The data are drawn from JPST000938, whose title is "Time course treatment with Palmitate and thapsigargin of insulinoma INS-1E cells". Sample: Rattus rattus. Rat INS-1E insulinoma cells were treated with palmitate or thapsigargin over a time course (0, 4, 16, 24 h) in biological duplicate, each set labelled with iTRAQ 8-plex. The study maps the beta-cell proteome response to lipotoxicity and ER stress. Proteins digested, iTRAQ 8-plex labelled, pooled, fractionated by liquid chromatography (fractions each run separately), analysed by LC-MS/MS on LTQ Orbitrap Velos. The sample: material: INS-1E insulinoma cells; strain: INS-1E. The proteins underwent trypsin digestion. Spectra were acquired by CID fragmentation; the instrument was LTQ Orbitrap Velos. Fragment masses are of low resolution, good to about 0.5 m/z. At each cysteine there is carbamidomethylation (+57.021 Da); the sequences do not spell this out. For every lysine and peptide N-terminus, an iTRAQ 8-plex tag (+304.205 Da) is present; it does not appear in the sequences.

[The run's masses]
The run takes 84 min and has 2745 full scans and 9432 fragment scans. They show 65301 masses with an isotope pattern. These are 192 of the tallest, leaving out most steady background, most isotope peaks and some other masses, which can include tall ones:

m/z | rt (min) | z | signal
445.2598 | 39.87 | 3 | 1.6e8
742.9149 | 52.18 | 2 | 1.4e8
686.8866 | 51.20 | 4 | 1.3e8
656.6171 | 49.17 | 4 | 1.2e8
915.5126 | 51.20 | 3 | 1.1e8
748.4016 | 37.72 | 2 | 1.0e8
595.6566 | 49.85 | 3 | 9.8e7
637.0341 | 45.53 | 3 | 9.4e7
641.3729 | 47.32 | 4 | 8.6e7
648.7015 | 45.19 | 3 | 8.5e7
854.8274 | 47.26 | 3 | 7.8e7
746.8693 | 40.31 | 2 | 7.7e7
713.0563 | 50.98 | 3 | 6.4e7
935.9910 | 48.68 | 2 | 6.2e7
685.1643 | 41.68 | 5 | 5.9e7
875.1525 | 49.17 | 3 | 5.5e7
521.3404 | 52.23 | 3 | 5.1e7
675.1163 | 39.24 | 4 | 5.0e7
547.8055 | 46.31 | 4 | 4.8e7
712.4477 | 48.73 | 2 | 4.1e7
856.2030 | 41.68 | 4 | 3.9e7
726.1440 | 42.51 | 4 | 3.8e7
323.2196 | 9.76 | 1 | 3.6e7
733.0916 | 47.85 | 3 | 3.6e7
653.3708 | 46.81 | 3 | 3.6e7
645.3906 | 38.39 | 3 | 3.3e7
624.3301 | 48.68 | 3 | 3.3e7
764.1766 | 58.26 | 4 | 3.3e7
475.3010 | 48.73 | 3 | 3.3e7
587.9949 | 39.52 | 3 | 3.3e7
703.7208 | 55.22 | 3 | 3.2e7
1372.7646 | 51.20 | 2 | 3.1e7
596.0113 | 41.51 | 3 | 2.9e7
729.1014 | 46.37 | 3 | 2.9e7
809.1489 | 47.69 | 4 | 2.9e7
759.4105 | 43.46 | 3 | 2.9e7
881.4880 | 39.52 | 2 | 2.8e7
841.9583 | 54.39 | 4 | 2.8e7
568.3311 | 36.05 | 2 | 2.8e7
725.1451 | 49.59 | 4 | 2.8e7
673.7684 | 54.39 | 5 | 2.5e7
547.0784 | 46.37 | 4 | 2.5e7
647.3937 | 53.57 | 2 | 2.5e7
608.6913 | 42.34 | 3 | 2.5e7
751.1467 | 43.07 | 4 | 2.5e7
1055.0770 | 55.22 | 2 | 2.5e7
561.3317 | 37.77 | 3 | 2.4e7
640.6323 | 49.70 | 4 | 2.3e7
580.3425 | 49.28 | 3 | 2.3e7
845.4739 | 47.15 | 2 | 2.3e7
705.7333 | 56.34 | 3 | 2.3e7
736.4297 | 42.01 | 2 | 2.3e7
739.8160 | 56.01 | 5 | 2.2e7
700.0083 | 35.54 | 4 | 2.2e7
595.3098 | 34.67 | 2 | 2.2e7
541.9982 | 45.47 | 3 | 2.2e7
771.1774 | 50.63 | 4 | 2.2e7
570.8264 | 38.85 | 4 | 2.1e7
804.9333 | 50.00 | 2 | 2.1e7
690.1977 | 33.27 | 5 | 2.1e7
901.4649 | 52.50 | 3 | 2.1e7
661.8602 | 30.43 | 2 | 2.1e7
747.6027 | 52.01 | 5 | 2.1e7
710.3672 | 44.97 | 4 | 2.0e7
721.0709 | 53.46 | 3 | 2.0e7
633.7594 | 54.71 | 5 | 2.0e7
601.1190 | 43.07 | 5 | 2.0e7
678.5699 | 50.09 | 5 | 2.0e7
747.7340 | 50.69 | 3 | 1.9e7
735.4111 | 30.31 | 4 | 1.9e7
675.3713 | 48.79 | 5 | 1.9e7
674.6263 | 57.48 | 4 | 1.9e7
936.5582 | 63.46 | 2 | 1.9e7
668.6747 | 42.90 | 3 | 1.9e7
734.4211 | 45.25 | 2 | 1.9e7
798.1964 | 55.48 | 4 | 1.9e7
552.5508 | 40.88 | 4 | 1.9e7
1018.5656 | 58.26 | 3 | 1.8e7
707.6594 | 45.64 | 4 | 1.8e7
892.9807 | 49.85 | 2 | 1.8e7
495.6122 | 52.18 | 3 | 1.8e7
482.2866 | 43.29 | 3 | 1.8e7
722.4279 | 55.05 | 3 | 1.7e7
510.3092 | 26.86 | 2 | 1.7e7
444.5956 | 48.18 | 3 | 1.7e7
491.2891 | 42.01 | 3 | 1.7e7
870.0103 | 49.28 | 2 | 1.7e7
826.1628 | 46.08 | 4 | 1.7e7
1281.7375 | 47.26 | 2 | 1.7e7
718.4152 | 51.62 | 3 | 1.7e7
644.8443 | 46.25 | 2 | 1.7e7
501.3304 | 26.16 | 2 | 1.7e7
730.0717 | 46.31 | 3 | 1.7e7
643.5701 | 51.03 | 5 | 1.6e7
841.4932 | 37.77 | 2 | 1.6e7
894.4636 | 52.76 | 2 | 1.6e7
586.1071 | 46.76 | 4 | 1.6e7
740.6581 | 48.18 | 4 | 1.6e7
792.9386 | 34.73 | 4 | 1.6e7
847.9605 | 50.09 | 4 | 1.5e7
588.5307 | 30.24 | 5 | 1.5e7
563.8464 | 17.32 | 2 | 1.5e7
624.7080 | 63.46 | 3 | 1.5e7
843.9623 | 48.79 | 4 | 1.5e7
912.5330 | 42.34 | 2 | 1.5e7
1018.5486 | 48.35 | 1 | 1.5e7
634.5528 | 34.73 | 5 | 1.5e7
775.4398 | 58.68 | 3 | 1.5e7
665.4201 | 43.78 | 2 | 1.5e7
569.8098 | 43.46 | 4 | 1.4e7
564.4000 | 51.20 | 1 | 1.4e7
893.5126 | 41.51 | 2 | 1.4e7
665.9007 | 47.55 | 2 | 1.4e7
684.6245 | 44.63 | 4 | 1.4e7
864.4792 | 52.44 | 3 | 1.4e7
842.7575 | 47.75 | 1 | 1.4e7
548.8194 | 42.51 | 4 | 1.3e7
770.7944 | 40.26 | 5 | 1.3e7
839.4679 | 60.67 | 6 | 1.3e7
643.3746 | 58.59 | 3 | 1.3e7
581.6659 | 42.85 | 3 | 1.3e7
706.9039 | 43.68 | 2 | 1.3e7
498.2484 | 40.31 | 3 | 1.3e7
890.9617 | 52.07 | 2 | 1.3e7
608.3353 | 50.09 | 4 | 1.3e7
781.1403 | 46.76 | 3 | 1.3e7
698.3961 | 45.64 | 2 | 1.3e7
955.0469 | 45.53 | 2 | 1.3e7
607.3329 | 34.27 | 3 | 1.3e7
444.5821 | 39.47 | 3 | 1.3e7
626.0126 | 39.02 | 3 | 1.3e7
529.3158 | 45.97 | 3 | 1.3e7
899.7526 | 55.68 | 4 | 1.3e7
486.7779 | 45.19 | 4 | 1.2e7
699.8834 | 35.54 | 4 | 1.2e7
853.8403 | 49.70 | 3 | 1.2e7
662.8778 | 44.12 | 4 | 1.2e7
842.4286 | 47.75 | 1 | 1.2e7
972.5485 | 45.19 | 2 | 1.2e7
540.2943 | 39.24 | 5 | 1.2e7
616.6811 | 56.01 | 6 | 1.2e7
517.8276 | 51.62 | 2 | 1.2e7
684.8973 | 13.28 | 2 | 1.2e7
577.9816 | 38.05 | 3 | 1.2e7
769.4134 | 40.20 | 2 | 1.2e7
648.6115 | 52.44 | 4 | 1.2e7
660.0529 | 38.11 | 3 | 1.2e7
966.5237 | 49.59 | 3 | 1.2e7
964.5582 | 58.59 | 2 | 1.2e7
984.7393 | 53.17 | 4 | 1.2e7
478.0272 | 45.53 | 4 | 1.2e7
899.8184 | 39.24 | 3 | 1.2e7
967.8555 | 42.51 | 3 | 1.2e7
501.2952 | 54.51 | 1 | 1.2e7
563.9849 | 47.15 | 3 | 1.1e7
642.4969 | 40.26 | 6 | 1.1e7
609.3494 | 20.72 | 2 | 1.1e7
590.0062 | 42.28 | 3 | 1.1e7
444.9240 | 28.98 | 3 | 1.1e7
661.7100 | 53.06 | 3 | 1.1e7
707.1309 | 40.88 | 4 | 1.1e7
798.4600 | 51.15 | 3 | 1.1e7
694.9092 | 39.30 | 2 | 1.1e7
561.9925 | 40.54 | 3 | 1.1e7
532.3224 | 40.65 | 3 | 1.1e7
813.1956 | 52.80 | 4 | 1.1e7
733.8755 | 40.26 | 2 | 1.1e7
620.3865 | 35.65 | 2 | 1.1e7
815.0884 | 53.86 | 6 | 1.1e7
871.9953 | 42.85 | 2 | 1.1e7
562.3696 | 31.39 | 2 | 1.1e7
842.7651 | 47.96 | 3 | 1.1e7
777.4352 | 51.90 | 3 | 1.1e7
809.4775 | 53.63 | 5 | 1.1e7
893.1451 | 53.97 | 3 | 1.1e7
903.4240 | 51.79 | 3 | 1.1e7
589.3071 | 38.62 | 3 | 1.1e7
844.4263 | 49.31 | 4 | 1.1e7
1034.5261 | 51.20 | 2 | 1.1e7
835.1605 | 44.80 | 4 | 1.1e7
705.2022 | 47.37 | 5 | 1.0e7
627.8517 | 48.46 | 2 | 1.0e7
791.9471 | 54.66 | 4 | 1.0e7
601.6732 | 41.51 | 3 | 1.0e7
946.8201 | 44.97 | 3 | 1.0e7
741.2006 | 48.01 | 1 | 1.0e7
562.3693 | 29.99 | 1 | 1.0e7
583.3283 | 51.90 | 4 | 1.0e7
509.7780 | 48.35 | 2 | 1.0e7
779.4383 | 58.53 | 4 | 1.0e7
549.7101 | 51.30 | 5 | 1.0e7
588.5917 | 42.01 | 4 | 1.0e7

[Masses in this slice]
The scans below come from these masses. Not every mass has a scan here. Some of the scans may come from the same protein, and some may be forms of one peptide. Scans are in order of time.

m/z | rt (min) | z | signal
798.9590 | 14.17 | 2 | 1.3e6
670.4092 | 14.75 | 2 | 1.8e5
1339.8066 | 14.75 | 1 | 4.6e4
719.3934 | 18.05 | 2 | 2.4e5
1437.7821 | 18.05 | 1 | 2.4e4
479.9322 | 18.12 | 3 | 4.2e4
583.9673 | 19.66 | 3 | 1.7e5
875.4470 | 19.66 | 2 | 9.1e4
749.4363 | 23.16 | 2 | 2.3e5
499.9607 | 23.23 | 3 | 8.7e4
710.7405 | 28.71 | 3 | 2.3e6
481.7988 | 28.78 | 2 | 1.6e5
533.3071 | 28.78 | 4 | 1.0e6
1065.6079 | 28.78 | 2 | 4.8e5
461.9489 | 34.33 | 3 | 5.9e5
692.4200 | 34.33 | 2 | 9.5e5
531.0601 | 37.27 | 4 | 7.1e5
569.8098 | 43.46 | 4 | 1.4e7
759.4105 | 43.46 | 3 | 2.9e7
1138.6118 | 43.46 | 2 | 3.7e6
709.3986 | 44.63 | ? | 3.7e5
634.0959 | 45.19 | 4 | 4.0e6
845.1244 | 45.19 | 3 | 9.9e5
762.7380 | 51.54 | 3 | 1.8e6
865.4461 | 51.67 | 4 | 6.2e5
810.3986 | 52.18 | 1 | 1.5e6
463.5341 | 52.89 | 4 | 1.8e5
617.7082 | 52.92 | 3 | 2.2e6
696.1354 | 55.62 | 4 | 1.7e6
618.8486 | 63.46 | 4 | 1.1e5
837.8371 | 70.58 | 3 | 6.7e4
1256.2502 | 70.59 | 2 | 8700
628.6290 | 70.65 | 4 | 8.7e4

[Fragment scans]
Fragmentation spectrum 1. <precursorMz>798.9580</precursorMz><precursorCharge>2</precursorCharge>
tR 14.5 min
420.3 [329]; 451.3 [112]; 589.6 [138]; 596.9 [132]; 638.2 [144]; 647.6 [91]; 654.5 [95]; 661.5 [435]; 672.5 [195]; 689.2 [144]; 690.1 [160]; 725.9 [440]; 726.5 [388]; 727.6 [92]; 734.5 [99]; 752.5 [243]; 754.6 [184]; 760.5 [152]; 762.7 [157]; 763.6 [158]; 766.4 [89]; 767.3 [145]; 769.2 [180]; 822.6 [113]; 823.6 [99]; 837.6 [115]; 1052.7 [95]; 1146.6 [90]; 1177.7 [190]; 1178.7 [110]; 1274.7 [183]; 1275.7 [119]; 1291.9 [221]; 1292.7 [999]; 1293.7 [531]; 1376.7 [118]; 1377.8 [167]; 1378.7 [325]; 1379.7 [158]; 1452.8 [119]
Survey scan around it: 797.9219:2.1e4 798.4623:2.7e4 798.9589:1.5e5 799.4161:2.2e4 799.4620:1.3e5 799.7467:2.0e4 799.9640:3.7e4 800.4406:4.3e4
Interpretation: none found

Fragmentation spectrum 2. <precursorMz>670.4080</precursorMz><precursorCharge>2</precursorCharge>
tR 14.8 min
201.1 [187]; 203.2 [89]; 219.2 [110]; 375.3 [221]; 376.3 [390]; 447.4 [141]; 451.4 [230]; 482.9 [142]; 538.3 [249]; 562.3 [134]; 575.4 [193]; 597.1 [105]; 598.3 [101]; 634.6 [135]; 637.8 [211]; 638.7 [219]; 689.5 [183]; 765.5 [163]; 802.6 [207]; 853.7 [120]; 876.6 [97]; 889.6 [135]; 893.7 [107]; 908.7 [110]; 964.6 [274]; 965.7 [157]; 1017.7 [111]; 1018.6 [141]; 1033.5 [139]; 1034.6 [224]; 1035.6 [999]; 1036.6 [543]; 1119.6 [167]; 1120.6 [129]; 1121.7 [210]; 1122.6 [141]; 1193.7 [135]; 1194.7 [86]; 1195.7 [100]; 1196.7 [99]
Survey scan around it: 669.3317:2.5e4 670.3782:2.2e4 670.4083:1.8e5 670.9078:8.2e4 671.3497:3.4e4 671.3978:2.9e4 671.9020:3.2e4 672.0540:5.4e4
Interpretation: AAQNISK
Confidence: confident, 99%
From: Prohibitin-2 (Phb2, Q5XIH7, Rattus norvegicus)
Fragment annotation:
376.3: b1
447.4: b2
451.4: y1
482.9: y6++
538.3: y2
575.4: b3
689.5: b4
765.5: y4
802.6: b5
876.6: y5-NH3
889.6: b6
893.7: y5
964.6: y6
965.7: y6 13C

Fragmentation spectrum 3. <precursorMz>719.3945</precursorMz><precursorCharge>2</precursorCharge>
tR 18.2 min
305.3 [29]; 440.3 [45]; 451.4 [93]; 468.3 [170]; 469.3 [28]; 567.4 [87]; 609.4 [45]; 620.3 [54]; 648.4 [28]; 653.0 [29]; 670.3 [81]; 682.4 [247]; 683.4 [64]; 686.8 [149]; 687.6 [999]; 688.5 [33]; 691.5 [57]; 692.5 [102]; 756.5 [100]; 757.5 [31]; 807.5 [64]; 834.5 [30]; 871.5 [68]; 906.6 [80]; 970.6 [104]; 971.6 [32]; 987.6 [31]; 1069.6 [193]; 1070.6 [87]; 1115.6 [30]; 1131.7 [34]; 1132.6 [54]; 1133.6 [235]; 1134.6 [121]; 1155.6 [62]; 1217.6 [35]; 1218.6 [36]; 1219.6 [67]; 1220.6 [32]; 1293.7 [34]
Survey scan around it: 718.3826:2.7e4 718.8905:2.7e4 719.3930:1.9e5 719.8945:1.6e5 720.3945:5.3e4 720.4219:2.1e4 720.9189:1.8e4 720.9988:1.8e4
Interpretation: YVDM[Oxidation]SAK
Confidence: confident, 99%
From: ATP synthase peripheral stalk subunit OSCP, mitochondrial (Atp5po, Q06647, Rattus norvegicus)
Fragment annotation:
440.3: a1
451.4: y1
468.3: b1
469.3: b1 13C
567.4: b2
609.4: y3
682.4: b3
683.4: b3 13C
756.5: y4
757.5: y4 13C
871.5: y5
970.6: y6
971.6: y6 13C
987.6: b6

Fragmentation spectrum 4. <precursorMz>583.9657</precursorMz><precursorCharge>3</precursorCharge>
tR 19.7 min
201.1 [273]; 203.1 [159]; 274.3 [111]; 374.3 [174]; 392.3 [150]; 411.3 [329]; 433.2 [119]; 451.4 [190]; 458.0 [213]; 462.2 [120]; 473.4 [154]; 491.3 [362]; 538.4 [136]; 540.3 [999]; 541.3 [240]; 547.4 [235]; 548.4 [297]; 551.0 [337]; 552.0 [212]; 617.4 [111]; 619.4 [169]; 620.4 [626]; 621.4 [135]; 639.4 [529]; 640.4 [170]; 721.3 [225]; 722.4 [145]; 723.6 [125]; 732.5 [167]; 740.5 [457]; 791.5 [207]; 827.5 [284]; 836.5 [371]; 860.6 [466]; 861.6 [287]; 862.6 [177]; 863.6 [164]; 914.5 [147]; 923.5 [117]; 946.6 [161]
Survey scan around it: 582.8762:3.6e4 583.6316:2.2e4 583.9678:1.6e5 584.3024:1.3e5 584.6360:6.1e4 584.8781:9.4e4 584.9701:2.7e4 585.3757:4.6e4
Interpretation: SVETDSSTVEHVR
Confidence: confident, 99%
From: Cytoplasmic FMR1-interacting protein (Cyfip2, A0A0G2JT63, Rattus norvegicus)
Fragment annotation:
274.3: y2
392.3: b1
411.3: y3
458.0: y8++
462.2: b6++
473.4: b2-H2O
491.3: b2
540.3: y4
541.3: y4 13C
547.4: b8-H2O++
620.4: b3
639.4: y5
640.4: y5 13C
721.3: b4
740.5: y6
827.5: y7
836.5: b5
914.5: y8
923.5: b6

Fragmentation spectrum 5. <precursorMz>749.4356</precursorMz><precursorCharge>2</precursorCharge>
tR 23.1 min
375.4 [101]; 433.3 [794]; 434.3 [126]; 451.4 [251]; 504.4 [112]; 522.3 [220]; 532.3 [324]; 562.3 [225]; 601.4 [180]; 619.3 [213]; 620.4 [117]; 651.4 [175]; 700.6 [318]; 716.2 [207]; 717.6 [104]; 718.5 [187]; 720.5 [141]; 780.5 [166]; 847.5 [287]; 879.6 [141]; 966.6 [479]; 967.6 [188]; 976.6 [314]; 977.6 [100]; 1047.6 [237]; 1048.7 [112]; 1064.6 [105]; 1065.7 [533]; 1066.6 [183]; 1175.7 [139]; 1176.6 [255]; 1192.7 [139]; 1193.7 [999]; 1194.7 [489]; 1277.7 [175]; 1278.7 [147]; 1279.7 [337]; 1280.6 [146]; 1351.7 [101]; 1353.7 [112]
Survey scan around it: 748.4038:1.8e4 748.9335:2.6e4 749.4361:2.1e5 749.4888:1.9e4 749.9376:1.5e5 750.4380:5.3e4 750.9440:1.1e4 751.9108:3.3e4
Interpretation: QVSVEEAK
Confidence: confident, 99%
From: Ras-related protein Ral-A (Rala, P63322, Rattus norvegicus)
Fragment annotation:
433.3: b1
451.4: y1
504.4: a2 or y2-H2O
522.3: y2
532.3: b2
601.4: b3-H2O
619.3: b3
651.4: y3
718.5: b4
780.5: y4
847.5: b5
879.6: y5
966.6: y6
967.6: y6 13C
976.6: b6
977.6: b6 13C
1047.6: b7
1048.7: b7 13C
1065.7: y7
1066.6: y7 13C

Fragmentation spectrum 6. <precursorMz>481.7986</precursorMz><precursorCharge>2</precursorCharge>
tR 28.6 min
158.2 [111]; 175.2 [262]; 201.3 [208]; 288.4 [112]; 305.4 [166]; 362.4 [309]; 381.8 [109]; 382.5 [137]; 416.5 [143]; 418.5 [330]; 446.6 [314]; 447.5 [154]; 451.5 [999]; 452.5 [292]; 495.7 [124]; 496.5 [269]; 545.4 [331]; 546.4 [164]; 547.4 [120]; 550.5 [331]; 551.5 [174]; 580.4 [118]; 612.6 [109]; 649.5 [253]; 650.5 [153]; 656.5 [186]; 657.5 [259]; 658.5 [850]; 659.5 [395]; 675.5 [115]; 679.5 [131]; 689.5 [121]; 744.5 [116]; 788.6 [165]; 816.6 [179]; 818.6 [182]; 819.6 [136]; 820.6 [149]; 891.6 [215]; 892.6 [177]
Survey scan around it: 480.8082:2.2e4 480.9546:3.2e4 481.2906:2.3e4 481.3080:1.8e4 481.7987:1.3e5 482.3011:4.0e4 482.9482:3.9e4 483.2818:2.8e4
Interpretation: no confident match

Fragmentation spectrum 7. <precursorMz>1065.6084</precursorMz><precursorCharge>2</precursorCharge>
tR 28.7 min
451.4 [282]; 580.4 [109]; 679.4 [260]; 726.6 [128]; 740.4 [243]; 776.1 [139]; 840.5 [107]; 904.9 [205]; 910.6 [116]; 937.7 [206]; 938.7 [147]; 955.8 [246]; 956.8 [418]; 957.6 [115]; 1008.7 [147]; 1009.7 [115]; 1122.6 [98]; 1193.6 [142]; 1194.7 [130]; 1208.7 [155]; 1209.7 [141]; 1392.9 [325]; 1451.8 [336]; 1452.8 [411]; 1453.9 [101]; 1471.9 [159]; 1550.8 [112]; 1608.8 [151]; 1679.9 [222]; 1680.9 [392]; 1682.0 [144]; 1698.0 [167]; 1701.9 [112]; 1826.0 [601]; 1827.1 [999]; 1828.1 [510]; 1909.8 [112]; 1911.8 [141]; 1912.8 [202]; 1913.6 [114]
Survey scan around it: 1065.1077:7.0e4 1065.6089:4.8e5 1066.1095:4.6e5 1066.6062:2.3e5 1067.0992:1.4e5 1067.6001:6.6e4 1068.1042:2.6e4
Interpretation: AKEAAEQDVEK
Confidence: confident, 99%
From: Large ribosomal subunit protein eL13 (Rpl13, P41123, Rattus norvegicus)
Fragment annotation:
451.4: y1
580.4: y2
679.4: y3
726.6: b8++
776.1: b9++
840.5: b10++
937.7: b3
938.7: b3 13C
1008.7: b4
1009.7: b4 13C
1122.6: y7
1193.6: y8
1194.7: y8 13C
1208.7: b6
1209.7: b6 13C
1451.8: b8
1550.8: b9
1679.9: b10

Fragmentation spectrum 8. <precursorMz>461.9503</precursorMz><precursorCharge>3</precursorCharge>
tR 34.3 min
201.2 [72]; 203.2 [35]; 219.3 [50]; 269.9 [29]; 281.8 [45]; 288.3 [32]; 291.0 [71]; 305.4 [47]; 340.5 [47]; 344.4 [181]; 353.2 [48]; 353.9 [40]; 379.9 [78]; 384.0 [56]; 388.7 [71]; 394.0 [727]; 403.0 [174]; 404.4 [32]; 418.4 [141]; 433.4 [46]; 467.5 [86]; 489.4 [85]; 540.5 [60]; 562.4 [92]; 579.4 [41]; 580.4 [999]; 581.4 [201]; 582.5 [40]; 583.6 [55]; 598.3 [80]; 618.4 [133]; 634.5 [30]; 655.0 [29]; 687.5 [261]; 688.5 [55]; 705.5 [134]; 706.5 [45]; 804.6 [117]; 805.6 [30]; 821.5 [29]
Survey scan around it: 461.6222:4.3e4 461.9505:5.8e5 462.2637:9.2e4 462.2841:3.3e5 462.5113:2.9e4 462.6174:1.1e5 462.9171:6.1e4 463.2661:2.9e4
Interpretation: LAESVEK
Confidence: confident, 98%
From: FACT complex subunit (Supt16h, D4A4J0, Rattus norvegicus)
Fragment annotation:
344.4: b4-H2O++
384.0: y4++
394.0: b5-H2O++
403.0: b5++
418.4: b1
433.4: y1-H2O
467.5: b6++
489.4: b2
562.4: y2-H2O
580.4: y2
581.4: y2 13C
618.4: b3
687.5: b4-H2O
688.5: b4-H2O 13C
705.5: b4
706.5: b4 13C
804.6: b5
805.6: b5 13C

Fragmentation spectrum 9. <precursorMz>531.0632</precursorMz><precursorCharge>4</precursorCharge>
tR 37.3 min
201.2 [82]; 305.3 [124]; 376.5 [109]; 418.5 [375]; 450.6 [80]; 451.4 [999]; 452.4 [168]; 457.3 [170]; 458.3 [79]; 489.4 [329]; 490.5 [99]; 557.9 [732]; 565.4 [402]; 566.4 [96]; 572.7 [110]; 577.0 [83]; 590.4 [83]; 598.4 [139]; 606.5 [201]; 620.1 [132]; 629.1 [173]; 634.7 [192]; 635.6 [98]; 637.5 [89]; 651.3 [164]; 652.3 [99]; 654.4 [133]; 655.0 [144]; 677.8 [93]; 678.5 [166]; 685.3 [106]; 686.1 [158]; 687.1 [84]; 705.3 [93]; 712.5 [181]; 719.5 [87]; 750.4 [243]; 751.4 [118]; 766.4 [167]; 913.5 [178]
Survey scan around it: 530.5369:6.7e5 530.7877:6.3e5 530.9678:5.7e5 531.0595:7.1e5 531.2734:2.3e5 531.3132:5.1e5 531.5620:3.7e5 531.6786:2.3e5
Interpretation: AITEEEKNFK
Confidence: confident, 99%
From: Large ribosomal subunit protein eL13 (Rpl13, P41123, Rattus norvegicus)
Fragment annotation:
376.5: b1
451.4: y1
452.4: y1 13C
489.4: b2 or b6++
590.4: b3
598.4: y2
637.5: y5++
712.5: y3
719.5: b4
766.4: y7++

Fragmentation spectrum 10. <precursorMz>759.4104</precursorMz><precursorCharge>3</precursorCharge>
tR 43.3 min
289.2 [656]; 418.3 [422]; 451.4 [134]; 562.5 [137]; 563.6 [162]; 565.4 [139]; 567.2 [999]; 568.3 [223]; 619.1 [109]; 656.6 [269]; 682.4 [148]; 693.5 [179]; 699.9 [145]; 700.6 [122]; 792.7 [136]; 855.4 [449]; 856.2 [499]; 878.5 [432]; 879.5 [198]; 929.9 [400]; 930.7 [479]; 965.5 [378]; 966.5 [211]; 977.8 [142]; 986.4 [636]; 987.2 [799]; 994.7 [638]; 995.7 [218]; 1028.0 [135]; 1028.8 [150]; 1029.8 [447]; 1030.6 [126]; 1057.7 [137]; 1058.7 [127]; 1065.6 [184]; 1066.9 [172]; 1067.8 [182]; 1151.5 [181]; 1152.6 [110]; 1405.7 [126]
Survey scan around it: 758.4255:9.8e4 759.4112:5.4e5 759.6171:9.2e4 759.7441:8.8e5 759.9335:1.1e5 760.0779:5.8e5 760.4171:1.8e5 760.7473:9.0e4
Interpretation: IFQKGESPVDYDGGR
Confidence: confident, 99%
From: Protein disulfide-isomerase A6 (Pdia6, Q63081, Rattus norvegicus)
Fragment annotation:
289.2: y3
418.3: b1
563.6: b4++
565.4: b2
567.2: y5
568.3: y5 13C
656.6: b6++
682.4: y6
693.5: b3
699.9: b7++
792.7: y12++
855.4: b10++
878.5: y8
879.5: y8 13C
929.9: y14++
965.5: y9
966.5: y9 13C
994.7: b12++
1151.5: y11
1152.6: y11 13C

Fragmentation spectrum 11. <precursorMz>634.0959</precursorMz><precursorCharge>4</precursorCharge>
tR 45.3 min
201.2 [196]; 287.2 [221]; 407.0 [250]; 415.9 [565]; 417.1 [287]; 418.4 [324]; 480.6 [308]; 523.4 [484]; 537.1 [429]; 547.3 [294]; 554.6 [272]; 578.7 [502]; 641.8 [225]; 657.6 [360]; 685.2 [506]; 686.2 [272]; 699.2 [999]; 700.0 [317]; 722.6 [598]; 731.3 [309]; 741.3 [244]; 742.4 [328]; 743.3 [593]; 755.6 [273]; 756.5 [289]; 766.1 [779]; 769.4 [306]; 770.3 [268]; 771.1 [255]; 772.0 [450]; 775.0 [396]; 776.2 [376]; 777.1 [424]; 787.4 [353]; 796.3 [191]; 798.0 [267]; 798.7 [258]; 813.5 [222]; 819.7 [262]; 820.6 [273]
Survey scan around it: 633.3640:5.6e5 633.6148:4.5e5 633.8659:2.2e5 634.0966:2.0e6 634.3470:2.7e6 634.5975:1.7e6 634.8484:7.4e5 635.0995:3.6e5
Interpretation: LEREQIM[Oxidation]LQIEQERLER
Confidence: confident, 99%
From: MAP7 domain-containing protein 2 (Map7d2, D4A4L4, Rattus norvegicus)
Fragment annotation:
287.2: y4++ or y2-NH3
415.9: y6++
418.4: b1
537.1: y8++
547.3: b2
657.6: y10++
731.3: y11++ or b9++
787.4: y12++ or b16+++
813.5: y6-NH3

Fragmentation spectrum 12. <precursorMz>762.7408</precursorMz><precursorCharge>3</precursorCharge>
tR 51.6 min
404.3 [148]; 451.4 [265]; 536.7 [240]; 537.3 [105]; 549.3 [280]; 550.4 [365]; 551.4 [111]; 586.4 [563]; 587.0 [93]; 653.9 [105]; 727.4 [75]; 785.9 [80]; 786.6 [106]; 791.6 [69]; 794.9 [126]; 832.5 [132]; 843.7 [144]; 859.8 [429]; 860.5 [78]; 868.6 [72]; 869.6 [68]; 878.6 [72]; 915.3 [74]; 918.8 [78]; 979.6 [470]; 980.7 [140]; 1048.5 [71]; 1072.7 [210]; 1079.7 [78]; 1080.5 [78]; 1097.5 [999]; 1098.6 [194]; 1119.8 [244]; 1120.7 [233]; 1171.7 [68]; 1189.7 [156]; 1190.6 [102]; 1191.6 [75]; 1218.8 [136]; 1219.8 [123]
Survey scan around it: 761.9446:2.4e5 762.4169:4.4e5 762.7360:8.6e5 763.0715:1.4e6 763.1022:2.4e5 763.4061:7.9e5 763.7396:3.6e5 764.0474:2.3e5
Interpretation: NEGNIFPNPEATFVK picked at isotope +1
Confidence: possible, 45%
Other possibilities: N[Deamidated]EGNIFPNPEATFVK, unlikely, 15%
From: FACT complex subunit (Supt16h, D4A4J0, Rattus norvegicus), if the peptide is right
Fragment annotation for the leading candidate:
451.4: y1
550.4: y2
551.4: y2 13C
587.0: b8-H2O++
653.9: y9++
727.4: y10++
785.9: b12-H2O++
794.9: b12++
832.5: b5
859.8: b13-H2O++
868.6: b13++
979.6: b6
980.7: b6 13C

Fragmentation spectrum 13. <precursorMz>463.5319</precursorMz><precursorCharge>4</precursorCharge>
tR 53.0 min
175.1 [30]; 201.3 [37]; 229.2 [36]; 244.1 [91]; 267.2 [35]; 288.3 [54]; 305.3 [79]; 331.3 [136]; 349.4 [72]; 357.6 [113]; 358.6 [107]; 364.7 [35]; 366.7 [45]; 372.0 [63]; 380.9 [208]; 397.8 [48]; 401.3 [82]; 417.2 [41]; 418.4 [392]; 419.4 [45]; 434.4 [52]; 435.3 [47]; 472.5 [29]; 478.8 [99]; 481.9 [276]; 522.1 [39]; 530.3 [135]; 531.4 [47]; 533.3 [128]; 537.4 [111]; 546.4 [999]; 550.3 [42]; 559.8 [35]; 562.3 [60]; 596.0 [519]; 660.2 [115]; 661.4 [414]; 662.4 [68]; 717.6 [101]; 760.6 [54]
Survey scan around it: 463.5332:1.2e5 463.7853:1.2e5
Interpretation: LDQVEKELLR
Confidence: confident, 99%
From: ATP synthase peripheral stalk subunit OSCP, mitochondrial (Atp5po, Q06647, Rattus norvegicus)
Fragment annotation:
175.1: y1
201.3: y3++
288.3: y2
331.3: b3++
380.9: b4++
401.3: y3
418.4: b1
419.4: b1 13C
478.8: y9+++
481.9: y5++
530.3: y4
531.4: y4 13C
533.3: b2
537.4: y6-H2O++
546.4: y6++
596.0: y7++
660.2: y8++
661.4: b3 or b6++
717.6: y9++
760.6: b4

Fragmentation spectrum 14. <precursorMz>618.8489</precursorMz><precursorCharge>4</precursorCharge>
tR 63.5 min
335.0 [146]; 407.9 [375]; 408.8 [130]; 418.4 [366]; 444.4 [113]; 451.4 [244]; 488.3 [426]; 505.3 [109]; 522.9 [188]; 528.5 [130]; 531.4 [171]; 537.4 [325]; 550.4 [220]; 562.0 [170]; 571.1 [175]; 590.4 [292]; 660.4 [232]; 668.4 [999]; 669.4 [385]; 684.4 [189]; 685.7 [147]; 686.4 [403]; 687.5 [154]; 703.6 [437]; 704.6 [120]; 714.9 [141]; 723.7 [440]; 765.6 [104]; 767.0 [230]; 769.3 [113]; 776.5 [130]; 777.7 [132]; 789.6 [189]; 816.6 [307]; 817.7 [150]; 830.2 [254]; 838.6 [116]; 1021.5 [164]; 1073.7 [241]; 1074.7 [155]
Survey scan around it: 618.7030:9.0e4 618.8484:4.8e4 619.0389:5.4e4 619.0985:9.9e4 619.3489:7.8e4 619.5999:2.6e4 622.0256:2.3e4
Interpretation: LLEELQRLETELGRPSER
Confidence: confident, 99%
From: SET binding factor 1 (Sbf1, M0RAP5, Rattus norvegicus)
Fragment annotation:
407.9: y7++
418.4: b1
488.3: y4
522.9: y9++
531.4: b2
660.4: b3
684.4: y6-NH3
714.9: b9++
765.6: b10++
767.0: b17+++
789.6: b4
830.2: b11++

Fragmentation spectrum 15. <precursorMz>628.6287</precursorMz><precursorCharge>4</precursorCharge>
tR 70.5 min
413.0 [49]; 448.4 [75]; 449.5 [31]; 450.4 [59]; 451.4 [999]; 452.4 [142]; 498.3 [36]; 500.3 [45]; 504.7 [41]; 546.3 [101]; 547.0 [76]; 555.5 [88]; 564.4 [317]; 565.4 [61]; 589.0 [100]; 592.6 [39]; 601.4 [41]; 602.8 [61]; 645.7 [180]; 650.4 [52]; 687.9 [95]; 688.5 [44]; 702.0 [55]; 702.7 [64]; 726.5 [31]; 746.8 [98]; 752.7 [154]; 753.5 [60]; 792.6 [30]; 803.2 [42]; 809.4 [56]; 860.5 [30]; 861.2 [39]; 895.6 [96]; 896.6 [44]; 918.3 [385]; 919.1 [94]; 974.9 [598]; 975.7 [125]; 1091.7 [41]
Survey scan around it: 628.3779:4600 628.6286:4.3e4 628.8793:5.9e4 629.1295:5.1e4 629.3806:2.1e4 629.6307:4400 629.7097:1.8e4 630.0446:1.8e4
Interpretation: FATEAAITILRIDDLIK
Confidence: confident, 99%
From: T-complex protein 1 subunit alpha (Tcp1, P28480, Rattus norvegicus)
Fragment annotation:
451.4: y1
555.5: b8++
564.4: y2
565.4: y2 13C
589.0: y7++
645.7: y8++
687.9: y16+++
702.0: y9++
746.8: b11++
752.7: y10++
792.6: y4
803.2: b12++
860.5: b13++
895.6: b6
896.6: b6 13C
918.3: b14++
974.9: b15++
1091.7: b8-H2O

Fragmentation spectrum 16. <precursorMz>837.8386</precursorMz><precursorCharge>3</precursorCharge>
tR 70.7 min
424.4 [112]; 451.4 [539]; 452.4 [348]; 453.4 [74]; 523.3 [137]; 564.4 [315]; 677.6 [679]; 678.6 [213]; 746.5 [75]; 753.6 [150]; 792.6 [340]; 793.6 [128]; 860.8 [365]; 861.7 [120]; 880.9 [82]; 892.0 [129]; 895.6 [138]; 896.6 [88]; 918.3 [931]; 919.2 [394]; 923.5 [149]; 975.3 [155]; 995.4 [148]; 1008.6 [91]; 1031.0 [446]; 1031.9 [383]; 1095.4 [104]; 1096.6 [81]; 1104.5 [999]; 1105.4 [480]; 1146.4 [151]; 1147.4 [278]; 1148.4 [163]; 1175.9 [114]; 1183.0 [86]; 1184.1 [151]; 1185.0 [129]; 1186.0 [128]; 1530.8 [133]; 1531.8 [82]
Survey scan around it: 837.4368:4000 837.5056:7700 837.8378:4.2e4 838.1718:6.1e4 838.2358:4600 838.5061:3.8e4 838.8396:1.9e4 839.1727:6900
The same neutral mass as scan 15, at another charge and at about the same time. Shared peaks include scan 15's b6, b11++, b13++, b14++, y1, y2 and y4.
Interpretation: FATEAAITILRIDDLIK
Confidence: confident, 99%
From: T-complex protein 1 subunit alpha (Tcp1, P28480, Rattus norvegicus)
Fragment annotation:
424.4: a1
451.4: y1
523.3: b2
564.4: y2
677.6: y3
678.6: y3 13C
746.5: b11++
753.6: b4
792.6: y4
793.6: y4 13C
860.8: b13++
895.6: b6
896.6: b6 13C
918.3: b14++
995.4: y15++
1008.6: b7
1031.0: y16++ or b16++

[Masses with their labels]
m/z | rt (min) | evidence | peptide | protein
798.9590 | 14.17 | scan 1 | unknown | -
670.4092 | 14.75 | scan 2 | AAQNISK | Phb2
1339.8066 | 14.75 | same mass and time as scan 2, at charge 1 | AAQNISK | Phb2
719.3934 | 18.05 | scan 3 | YVDM[Oxidation]SAK | Atp5po
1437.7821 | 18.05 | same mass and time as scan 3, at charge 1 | YVDM[Oxidation]SAK | Atp5po
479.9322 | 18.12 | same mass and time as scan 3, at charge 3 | YVDM[Oxidation]SAK | Atp5po
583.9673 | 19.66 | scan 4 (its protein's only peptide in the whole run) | SVETDSSTVEHVR | Cyfip2 (rests on one peptide)
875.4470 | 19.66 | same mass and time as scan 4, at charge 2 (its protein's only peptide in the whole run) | SVETDSSTVEHVR | Cyfip2 (rests on one peptide)
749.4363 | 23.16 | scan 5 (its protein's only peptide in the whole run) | QVSVEEAK | Rala (rests on one peptide)
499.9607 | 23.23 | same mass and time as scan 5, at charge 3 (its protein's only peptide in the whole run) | QVSVEEAK | Rala (rests on one peptide)
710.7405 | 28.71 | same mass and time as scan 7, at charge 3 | AKEAAEQDVEK | Rpl13
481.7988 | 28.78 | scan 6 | unknown | -
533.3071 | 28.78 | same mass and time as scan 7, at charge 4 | AKEAAEQDVEK | Rpl13
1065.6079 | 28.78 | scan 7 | AKEAAEQDVEK | Rpl13
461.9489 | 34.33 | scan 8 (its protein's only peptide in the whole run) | LAESVEK | Supt16h (rests on one peptide)
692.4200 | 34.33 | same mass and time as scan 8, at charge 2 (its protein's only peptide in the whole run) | LAESVEK | Supt16h (rests on one peptide)
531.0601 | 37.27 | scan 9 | AITEEEKNFK | Rpl13
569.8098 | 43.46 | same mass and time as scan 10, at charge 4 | IFQKGESPVDYDGGR | Pdia6
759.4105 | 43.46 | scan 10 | IFQKGESPVDYDGGR | Pdia6
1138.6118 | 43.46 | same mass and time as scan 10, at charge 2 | IFQKGESPVDYDGGR | Pdia6
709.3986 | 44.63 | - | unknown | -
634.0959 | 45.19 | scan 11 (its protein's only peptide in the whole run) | LEREQIM[Oxidation]LQIEQERLER | Map7d2 (rests on one peptide)
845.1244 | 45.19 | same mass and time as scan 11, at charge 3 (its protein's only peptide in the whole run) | LEREQIM[Oxidation]LQIEQERLER | Map7d2 (rests on one peptide)
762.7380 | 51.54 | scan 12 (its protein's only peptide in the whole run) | NEGNIFPNPEATFVK picked at isotope +1 (only a guess) | Supt16h, if the peptide is right (rests on one peptide)
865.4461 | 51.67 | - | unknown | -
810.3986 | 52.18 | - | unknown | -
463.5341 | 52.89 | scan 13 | LDQVEKELLR | Atp5po
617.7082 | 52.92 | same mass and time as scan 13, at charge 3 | LDQVEKELLR | Atp5po
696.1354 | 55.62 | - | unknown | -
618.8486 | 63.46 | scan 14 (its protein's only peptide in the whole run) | LLEELQRLETELGRPSER | Sbf1 (rests on one peptide)
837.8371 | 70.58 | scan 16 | FATEAAITILRIDDLIK | Tcp1
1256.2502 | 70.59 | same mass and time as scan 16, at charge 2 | FATEAAITILRIDDLIK | Tcp1
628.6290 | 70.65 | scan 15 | FATEAAITILRIDDLIK | Tcp1

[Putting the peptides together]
- Scans 3 and 13: 2 peptides of ATP synthase peripheral stalk subunit OSCP, mitochondrial (Atp5po, Q06647, Rattus norvegicus). These scans cover residues 55-64 and 193-199 of its 213 residues.
- Scans 7 and 9: 2 peptides of Large ribosomal subunit protein eL13 (Rpl13, P41123, Rattus norvegicus). These scans cover residues 168-177 and 199-209 of its 211 residues.